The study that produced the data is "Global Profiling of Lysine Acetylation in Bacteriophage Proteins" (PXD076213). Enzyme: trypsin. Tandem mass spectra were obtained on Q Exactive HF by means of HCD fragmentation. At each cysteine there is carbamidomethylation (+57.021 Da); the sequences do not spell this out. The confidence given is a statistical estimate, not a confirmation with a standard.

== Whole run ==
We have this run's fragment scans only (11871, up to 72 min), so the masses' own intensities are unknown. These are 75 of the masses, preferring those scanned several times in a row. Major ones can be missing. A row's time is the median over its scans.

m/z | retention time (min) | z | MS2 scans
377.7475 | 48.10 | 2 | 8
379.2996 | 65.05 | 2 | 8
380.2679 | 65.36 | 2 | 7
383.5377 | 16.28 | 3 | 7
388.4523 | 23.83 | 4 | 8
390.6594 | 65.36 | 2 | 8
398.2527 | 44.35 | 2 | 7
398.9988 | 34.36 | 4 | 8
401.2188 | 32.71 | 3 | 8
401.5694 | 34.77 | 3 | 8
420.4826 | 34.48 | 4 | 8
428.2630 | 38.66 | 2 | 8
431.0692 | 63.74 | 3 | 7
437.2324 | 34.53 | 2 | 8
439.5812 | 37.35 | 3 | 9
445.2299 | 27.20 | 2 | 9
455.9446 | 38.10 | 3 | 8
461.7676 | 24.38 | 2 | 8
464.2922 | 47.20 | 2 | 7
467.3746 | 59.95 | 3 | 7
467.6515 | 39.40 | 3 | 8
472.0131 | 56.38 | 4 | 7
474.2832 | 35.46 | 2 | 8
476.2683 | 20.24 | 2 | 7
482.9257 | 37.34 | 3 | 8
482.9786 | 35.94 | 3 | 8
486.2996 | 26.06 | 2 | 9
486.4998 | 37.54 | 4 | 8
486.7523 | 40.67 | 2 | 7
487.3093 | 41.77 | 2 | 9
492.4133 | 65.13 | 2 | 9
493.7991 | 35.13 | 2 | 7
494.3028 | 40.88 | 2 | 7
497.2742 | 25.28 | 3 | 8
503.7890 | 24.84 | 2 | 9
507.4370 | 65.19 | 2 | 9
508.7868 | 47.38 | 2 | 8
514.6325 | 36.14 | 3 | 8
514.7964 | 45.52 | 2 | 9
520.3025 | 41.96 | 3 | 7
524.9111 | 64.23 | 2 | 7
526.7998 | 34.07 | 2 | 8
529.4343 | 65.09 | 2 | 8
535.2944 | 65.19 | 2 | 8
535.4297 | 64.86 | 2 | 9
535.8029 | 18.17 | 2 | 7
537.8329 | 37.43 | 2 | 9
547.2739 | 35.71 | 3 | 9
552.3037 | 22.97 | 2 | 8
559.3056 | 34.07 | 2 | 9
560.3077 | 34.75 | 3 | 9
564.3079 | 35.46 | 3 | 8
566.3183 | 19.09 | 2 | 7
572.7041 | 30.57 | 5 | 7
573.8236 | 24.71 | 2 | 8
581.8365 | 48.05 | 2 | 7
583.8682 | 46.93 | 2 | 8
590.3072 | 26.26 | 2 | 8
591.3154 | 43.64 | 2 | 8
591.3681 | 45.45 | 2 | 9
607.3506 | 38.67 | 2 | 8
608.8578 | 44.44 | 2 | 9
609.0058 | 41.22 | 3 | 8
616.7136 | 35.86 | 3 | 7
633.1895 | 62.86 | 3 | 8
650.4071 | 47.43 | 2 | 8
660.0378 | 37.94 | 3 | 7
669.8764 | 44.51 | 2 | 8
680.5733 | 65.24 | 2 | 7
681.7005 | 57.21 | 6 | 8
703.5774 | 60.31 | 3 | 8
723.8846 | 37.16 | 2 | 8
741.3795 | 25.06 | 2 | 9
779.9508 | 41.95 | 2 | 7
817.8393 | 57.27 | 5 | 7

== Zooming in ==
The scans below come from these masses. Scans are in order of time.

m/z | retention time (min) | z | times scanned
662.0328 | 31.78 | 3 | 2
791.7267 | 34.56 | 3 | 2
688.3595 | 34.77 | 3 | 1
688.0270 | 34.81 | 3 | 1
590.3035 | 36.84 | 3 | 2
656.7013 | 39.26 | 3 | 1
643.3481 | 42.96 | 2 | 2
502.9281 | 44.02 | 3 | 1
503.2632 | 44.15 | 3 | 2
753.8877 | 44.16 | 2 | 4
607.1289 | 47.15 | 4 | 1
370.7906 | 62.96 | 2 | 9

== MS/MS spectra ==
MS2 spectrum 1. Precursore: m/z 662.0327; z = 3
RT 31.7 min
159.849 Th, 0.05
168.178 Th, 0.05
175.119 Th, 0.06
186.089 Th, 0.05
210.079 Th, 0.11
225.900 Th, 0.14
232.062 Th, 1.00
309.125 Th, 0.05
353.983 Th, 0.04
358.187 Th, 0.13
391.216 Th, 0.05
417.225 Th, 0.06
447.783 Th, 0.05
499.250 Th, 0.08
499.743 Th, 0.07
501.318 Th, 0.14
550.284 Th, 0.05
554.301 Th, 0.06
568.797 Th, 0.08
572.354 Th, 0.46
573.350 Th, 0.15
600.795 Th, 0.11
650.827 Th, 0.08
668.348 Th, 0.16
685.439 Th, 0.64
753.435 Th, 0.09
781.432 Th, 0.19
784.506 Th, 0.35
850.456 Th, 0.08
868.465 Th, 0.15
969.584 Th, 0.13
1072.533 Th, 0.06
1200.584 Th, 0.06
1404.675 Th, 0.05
Top hit: SNRPVNLSM[Oxidation]GQVLAVNLR
ID confidence: high
Alternative assignments: none
Identified fragments: 685.439 = y6, 572.354 = y5, 784.506 = y7, 781.432 = b7, 668.348 = b6, 868.465 = b8, 501.318 = y4, 358.187 = b3, 969.584 = y9, 600.795 = b11++, 753.435 = a7, 499.250 = b9-H2O++, 850.456 = b8-H2O, 499.743 = b9-NH3++, 175.119 = y1, 1200.584 = b11, 1072.533 = b10, 554.301 = b5, 391.216 = b7++, 186.089 = int. GQ

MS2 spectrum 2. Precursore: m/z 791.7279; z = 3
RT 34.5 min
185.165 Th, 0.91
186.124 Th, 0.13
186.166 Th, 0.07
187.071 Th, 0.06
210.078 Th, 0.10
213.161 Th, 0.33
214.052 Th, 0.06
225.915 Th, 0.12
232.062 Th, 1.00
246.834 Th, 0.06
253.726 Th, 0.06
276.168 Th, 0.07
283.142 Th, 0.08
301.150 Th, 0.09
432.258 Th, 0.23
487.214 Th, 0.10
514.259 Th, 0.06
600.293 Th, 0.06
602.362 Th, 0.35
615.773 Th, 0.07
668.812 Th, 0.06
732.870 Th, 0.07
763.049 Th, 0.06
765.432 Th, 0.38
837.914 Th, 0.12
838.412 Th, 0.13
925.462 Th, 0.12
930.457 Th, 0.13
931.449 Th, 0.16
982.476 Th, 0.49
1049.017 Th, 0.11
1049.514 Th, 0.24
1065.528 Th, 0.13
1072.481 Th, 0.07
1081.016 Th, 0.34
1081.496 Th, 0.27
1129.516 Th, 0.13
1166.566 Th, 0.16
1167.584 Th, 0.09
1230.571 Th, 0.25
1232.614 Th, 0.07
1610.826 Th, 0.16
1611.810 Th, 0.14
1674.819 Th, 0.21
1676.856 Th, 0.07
Top hit: VLGEDGKPFTVTM[Oxidation]GCYGIGVTR
ID confidence: high
Alternative assignments: none
Identified fragments: 185.165 = a2, 982.476 = y9, 765.432 = y7, 602.362 = y6, 1081.016 = y20++, 213.161 = b2, 1230.571 = y11, 1049.514 = b20++, 432.258 = y4, 1674.819 = y15, 1166.566 = y11-CH4SO, 838.412 = y15++ isotope, 186.124 = int. GK, 930.457 = y17++, 1065.528 = y10-CH4SO, 1129.516 = y10, 925.462 = y8, 837.914 = y15++, 1049.017 = y20-CH4SO++, 301.150 = int. DGK, 1072.481 = y20-NH3++, 276.168 = y2, 615.773 = y11++, 514.259 = b5, 187.071 = int. GE

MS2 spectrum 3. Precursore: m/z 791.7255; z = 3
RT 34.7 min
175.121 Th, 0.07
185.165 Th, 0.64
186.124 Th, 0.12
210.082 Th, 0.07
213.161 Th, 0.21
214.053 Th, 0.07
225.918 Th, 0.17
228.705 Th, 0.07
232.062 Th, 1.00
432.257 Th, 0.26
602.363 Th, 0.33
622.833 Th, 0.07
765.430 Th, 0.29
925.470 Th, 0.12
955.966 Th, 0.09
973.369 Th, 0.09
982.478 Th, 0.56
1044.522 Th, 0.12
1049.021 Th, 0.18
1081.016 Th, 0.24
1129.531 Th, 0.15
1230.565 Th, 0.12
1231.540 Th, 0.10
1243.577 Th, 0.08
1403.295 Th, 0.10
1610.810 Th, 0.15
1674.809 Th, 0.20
The same precursor as scan 2 and at about the same time. The peaks in common include that scan's y6, y7, y8, y9, y10, y11, y15 and y20++.
Top hit: VLGEDGKPFTVTM[Oxidation]GCYGIGVTR
ID confidence: high
Alternative assignments: none
Identified fragments: 185.165 = a2, 982.478 = y9, 602.363 = y6, 765.430 = y7, 432.257 = y4, 1081.016 = y20++, 213.161 = b2, 1674.809 = y15, 1610.810 = y15-CH4SO, 1129.531 = y10, 186.124 = int. GK, 1230.565 = y11, 925.470 = y8, 1044.522 = b10, 622.833 = b12++, 175.121 = y1

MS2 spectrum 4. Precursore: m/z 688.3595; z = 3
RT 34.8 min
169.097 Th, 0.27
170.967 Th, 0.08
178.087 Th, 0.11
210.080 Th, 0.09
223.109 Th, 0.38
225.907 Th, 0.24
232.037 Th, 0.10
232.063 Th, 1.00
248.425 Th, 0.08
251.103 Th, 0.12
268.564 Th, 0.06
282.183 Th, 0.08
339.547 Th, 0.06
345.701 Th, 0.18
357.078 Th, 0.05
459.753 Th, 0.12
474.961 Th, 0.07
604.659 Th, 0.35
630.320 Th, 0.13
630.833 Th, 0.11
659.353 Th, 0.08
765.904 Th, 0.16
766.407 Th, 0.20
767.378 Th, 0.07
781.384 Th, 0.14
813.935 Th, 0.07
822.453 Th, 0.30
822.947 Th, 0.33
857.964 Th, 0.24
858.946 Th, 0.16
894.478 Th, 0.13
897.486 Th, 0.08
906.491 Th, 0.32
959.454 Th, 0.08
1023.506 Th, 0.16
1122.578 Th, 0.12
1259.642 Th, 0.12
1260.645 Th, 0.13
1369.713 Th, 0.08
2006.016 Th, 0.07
Top hit: YSPALGTIHVELSQYQQK via the M+1 peak
ID confidence: high
Alternative assignments: none
Identified fragments: 223.109 = a2, 604.659 = y16+++, 906.491 = y16++, 822.453 = y14++, 857.964 = y15++, 766.407 = y13++ isotope, 1023.506 = y8, 765.904 = y13++, 781.384 = y6, 894.478 = y7, 1260.645 = y10 isotope, 630.320 = y10++, 251.103 = b2, 1259.642 = y10, 1122.578 = y9, 282.183 = int. PAL, 897.486 = y16-H2O++, 813.935 = y14-NH3++

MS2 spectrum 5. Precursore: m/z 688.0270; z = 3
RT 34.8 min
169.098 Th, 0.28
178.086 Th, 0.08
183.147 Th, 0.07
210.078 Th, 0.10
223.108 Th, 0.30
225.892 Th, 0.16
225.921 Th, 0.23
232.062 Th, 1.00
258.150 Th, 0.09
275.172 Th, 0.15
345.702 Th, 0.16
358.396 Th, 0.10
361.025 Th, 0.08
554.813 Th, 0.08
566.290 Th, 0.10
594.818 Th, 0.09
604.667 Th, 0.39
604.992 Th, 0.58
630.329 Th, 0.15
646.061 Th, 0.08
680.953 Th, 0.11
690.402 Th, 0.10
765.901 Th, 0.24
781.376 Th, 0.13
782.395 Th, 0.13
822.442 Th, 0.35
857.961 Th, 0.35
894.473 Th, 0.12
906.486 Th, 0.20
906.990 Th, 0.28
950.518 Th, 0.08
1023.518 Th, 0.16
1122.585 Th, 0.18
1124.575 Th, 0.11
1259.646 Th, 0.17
Top hit: YSPALGTIHVELSQYQQK
ID confidence: high
Alternative assignments: none
Identified fragments: 822.442 = y14++, 857.961 = y15++, 223.108 = a2, 906.990 = y16++ isotope, 765.901 = y13++, 906.486 = y16++, 1122.585 = y9, 1259.646 = y10, 1023.518 = y8, 630.329 = y10++, 275.172 = y2, 781.376 = y6, 894.473 = y7, 566.290 = y4

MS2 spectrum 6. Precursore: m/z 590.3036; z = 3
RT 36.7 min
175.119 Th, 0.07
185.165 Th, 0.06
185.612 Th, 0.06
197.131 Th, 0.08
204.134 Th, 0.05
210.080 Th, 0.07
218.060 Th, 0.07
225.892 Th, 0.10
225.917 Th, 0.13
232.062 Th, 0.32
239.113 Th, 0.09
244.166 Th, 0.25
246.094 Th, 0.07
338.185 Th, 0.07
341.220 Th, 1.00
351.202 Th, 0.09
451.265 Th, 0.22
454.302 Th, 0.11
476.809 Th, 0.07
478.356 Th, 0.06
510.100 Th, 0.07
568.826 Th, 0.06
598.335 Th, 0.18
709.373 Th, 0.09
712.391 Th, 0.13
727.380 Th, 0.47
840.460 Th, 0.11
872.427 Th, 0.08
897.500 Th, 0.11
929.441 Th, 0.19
Top hit: HTVLFELGCEELPPK
ID confidence: high
Alternative assignments: none
Identified fragments: 341.220 = y3, 727.380 = b6, 244.166 = y2, 451.265 = b4, 929.441 = y8, 598.335 = b5, 712.391 = y6, 454.302 = y4, 840.460 = b7, 897.500 = b8, 709.373 = b6-H2O, 239.113 = b2, 872.427 = y7, 338.185 = b3, 218.060 = int. GC

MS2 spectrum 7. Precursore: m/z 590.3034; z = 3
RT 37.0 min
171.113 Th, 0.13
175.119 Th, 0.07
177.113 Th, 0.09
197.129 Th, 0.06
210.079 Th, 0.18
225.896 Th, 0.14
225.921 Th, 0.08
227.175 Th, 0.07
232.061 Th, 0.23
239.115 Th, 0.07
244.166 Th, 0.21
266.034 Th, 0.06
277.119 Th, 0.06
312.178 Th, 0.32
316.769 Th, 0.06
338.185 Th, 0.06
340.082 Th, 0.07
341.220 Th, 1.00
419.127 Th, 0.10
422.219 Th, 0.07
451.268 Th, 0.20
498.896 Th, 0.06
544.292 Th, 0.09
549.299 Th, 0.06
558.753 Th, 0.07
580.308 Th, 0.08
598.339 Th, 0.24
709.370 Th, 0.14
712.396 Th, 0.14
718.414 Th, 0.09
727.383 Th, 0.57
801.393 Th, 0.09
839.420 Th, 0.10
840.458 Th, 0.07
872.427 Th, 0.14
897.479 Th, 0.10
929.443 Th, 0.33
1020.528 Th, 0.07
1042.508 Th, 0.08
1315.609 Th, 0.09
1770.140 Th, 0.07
The same precursor as scan 6 and at about the same time. Recurring here: scan 6's b5, b6, b7, y2, y3, y6, y7 and y8.
Top hit: HTVLFELGCEELPPK
ID confidence: high
Alternative assignments: none
Identified fragments: 341.220 = y3, 727.383 = b6, 929.443 = y8, 598.339 = b5, 244.166 = y2, 451.268 = b4, 712.396 = y6, 872.427 = y7, 709.370 = b6-H2O, 171.113 = y3++, 897.479 = b8, 419.127 = int. CEE, 1315.609 = b11, 840.458 = b7, 239.115 = b2, 277.119 = int. FE, 338.185 = b3

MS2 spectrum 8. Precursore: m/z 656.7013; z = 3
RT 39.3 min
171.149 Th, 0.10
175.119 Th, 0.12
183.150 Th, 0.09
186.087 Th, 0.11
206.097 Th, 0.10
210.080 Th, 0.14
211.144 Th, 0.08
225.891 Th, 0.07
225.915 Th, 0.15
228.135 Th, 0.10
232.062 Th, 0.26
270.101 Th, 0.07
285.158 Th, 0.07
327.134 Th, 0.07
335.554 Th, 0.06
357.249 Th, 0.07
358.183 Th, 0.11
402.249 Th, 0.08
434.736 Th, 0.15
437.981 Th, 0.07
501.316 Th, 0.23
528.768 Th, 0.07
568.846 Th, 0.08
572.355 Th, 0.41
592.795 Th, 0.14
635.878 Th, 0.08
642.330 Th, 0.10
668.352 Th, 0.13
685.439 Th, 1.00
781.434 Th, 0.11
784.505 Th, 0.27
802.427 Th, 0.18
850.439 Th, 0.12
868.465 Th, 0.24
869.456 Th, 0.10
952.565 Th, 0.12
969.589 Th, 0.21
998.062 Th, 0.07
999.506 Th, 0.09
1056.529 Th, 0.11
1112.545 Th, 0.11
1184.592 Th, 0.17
Compared with scan 1, this peptide measures about 15.99 Da lighter. The peaks in common include that scan's b7, b8, y1, y4, y5, y6, y7 and y9. Moved by the same mass, divided by the ion's charge: scan 1's b10 to 1056.529, b11 to 1184.592, b11++ to 592.795.
Top hit: SNRPVNLSMGQVLAVNLR
ID confidence: high
Alternative assignments: none
Identified fragments: 685.439 = y6, 572.355 = y5, 784.505 = y7, 868.465 = b8, 501.316 = y4, 969.589 = y9, 1184.592 = b11, 434.736 = b8++, 592.795 = b11++, 668.352 = b6, 952.565 = y9-NH3, 175.119 = y1, 186.087 = int. GQ, 1056.529 = b10, 358.183 = b3, 781.434 = b7, 228.135 = int. NL, 642.330 = b12++, 999.506 = b9, 402.249 = y3, 285.158 = int. GQV, 528.768 = b10++

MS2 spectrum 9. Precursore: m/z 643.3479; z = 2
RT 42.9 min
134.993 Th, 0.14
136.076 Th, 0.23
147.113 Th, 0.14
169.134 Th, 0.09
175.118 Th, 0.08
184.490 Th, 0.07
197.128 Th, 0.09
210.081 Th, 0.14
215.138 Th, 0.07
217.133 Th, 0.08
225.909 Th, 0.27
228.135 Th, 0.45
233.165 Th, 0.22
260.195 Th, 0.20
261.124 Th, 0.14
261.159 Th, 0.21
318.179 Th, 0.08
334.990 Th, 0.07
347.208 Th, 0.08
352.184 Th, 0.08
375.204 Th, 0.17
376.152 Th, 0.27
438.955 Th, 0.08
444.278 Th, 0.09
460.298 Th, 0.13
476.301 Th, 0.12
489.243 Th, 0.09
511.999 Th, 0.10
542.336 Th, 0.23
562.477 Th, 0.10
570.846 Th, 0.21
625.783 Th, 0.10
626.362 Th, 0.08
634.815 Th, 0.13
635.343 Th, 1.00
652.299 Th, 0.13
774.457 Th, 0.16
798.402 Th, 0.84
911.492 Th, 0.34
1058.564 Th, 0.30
Top hit: GGIFLYPYDLK
ID confidence: high
Alternative assignments: none
Identified fragments: 635.343 = y5, 798.402 = y6, 228.135 = b3, 911.492 = y7, 1058.564 = y8, 376.152 = int. PYD, 136.076 = immonium Y, 233.165 = int. IF-CO, 261.159 = int. IF, 260.195 = y2, 375.204 = b4, 261.124 = int. YP, 147.113 = y1, 318.179 = y5++, 347.208 = a4

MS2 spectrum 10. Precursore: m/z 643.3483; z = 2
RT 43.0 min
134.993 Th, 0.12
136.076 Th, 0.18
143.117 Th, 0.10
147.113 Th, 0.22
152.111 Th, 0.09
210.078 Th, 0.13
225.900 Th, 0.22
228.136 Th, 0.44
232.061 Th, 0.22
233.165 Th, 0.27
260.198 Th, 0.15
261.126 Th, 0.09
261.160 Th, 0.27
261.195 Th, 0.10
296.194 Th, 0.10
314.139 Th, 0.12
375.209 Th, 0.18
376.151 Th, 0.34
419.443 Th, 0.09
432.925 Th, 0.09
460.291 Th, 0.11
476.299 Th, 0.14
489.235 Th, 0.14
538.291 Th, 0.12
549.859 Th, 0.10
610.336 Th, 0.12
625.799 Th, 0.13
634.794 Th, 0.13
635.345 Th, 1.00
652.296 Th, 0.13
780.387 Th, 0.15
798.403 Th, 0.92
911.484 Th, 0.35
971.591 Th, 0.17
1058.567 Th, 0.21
The same precursor as scan 9 and at about the same time. The peaks in common include that scan's b3, b4, y1, y2, y5, y6 and y8.
Top hit: GGIFLYPYDLK
ID confidence: high
Alternative assignments: none
Identified fragments: 635.345 = y5, 798.403 = y6, 228.136 = b3, 911.484 = b8, 376.151 = int. PYD, 261.160 = int. IF, 233.165 = int. IF-CO, 147.113 = y1, 1058.567 = y8, 136.076 = immonium Y, 375.209 = b4, 780.387 = y6-H2O, 260.198 = y2, 489.235 = int. PYDL, 538.291 = y4, 261.126 = int. YP

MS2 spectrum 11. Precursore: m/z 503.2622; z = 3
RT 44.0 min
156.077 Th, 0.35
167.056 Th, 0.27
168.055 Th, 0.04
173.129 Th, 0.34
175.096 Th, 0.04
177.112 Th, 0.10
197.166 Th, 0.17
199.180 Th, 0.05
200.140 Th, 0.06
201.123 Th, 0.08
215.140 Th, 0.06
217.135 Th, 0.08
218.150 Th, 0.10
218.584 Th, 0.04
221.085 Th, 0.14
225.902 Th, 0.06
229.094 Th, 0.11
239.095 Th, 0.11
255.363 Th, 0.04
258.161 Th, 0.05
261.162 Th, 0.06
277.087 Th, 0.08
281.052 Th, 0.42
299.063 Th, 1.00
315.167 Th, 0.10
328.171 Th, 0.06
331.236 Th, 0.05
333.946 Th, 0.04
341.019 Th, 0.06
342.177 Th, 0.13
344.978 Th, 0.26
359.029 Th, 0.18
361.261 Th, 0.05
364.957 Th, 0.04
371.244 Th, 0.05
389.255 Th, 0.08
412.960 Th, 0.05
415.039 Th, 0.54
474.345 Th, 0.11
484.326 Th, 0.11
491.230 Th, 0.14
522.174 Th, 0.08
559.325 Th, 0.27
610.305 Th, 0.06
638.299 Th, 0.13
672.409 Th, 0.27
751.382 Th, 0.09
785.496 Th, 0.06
Top hit: TVNMM[Oxidation]ELINNIAK via the M+1 peak
ID confidence: low
Alternative assignments: TVNM[Oxidation]MELINNIAK via the M+1 peak (low)
Identified fragments (best match): 173.129 = a2, 672.409 = y6, 559.325 = y5, 218.150 = y2, 315.167 = b3, 201.123 = b2, 200.140 = y2-H2O, 785.496 = y7, 331.236 = y3

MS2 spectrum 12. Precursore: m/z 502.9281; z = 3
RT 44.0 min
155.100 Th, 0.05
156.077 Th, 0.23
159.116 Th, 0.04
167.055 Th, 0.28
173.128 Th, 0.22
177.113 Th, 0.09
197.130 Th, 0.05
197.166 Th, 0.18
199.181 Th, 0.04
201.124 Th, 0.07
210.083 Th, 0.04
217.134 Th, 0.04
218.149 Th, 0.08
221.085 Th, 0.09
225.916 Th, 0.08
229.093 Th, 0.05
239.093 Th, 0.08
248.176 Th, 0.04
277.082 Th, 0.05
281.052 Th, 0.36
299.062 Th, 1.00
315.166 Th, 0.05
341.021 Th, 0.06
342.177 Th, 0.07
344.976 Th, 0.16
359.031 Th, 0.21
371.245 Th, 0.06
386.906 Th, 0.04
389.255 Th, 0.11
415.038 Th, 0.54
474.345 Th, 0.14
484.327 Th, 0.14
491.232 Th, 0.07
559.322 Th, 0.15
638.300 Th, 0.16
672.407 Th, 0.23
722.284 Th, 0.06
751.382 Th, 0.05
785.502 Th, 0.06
Top hit: TVNMM[Oxidation]ELINNIAK
ID confidence: low
Alternative assignments: TVNM[Oxidation]MELINNIAK (low)
Identified fragments (best match): 672.407 = y6, 173.128 = a2, 559.322 = y5, 218.149 = y2, 201.124 = b2, 722.284 = b6, 785.502 = y7, 315.166 = b3

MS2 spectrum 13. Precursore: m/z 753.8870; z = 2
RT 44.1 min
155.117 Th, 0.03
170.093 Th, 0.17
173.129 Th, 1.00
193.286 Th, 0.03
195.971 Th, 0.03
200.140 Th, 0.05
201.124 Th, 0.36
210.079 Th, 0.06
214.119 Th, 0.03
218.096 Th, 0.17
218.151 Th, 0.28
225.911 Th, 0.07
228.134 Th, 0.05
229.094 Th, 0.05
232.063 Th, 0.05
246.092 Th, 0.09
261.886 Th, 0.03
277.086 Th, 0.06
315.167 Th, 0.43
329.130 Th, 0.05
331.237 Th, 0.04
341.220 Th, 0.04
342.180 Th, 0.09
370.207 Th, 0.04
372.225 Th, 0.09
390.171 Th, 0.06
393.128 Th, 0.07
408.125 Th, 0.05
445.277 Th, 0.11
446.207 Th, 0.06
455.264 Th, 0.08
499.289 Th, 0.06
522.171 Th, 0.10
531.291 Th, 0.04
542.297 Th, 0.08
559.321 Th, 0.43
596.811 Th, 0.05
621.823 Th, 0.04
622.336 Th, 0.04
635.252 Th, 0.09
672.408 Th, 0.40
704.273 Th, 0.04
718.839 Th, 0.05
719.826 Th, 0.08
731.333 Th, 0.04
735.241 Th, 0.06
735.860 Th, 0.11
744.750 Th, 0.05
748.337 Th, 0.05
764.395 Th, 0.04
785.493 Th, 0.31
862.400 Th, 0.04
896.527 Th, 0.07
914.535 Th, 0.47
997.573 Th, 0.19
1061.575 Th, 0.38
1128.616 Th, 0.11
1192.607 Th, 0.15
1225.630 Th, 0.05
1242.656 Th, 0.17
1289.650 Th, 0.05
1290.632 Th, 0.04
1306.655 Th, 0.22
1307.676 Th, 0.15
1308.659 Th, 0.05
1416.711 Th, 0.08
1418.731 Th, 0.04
Top hit: TVNMM[Oxidation]ELINNIAK
ID confidence: high
Alternative assignments: none
Identified fragments: 173.129 = a2, 914.535 = y8, 559.321 = y5, 315.167 = b3, 672.408 = y6, 1061.575 = y9, 201.124 = b2, 785.493 = y7, 218.151 = y2, 1306.655 = y11, 997.573 = y9-CH4SO, 1242.656 = y11-CH4SO, 218.096 = int. NM-CO, 1192.607 = y10, 445.277 = y4, 1128.616 = y10-CH4SO, 522.171 = int. NMM[Oxidation]E, 342.180 = int. INN, 246.092 = int. NM, 542.297 = y5-NH3, 455.264 = int. LINN, 896.527 = y8-H2O, 393.128 = int. NMM[Oxidation], 277.086 = int. M[Oxidation]E, 499.289 = y9-CH4SO++, 390.171 = int. M[Oxidation]EL, 446.207 = b4, 408.125 = int. MM[Oxidation]E, 1225.630 = b11-CH4SO, 596.811 = y10++, 229.094 = int. NN, 228.134 = int. IN, 200.140 = y2-H2O, 704.273 = b6-H2O, 531.291 = y9++, 341.220 = int. LIN, 331.237 = y3, 214.119 = int. VN

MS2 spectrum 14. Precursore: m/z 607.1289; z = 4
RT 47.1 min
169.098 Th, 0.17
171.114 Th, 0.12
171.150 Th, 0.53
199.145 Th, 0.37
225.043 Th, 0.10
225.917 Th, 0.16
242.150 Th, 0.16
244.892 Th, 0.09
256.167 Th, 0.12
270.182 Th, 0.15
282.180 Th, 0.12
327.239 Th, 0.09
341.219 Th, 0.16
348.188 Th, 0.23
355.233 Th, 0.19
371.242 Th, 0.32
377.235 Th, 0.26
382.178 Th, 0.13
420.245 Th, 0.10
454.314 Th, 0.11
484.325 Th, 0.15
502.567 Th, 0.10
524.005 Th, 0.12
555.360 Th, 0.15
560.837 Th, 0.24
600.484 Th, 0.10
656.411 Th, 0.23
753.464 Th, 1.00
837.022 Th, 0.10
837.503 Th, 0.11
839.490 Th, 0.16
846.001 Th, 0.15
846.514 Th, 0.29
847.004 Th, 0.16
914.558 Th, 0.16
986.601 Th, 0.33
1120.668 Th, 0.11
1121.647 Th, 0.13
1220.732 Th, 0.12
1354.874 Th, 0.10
Top hit: VVAALPAIPLHHLIQVPTAIPVR
ID confidence: fairly high
Alternative assignments: none
Identified fragments: 753.464 = y7, 171.150 = a2, 199.145 = b2, 986.601 = y18++, 371.242 = y3, 377.235 = y7++, 656.411 = y6, 355.233 = int. LIQ, 169.098 = int. PA, 341.219 = b4, 242.150 = int. IQ, 555.360 = y5, 270.182 = b3, 484.325 = y4, 171.114 = int. VA, 282.180 = int. ALP, 256.167 = int. AAL, 837.503 = y15-NH3++, 837.022 = b16++

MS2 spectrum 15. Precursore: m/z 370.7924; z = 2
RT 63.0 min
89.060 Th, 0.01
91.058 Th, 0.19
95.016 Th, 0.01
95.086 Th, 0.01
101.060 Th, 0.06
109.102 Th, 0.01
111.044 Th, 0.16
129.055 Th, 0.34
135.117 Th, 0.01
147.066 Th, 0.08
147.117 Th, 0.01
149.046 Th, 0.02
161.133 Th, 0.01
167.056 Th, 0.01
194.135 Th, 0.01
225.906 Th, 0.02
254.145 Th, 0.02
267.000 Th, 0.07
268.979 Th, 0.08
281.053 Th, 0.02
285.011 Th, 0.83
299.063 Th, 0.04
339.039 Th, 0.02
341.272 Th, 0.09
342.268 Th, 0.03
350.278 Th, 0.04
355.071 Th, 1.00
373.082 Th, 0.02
Top hit: none found

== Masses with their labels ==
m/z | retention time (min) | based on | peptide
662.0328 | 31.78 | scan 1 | SNRPVNLSM[Oxidation]GQVLAVNLR
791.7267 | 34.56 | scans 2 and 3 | VLGEDGKPFTVTM[Oxidation]GCYGIGVTR
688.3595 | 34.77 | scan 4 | YSPALGTIHVELSQYQQK via the M+1 peak
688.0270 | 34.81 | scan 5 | YSPALGTIHVELSQYQQK
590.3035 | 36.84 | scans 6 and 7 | HTVLFELGCEELPPK
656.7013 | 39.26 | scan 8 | SNRPVNLSMGQVLAVNLR
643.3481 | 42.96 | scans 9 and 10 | GGIFLYPYDLK
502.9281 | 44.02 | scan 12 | TVNMM[Oxidation]ELINNIAK (site uncertain)
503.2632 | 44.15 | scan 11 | TVNMM[Oxidation]ELINNIAK via the M+1 peak (site uncertain)
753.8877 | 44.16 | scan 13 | TVNMM[Oxidation]ELINNIAK
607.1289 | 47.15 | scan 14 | VVAALPAIPLHHLIQVPTAIPVR
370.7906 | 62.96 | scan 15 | unknown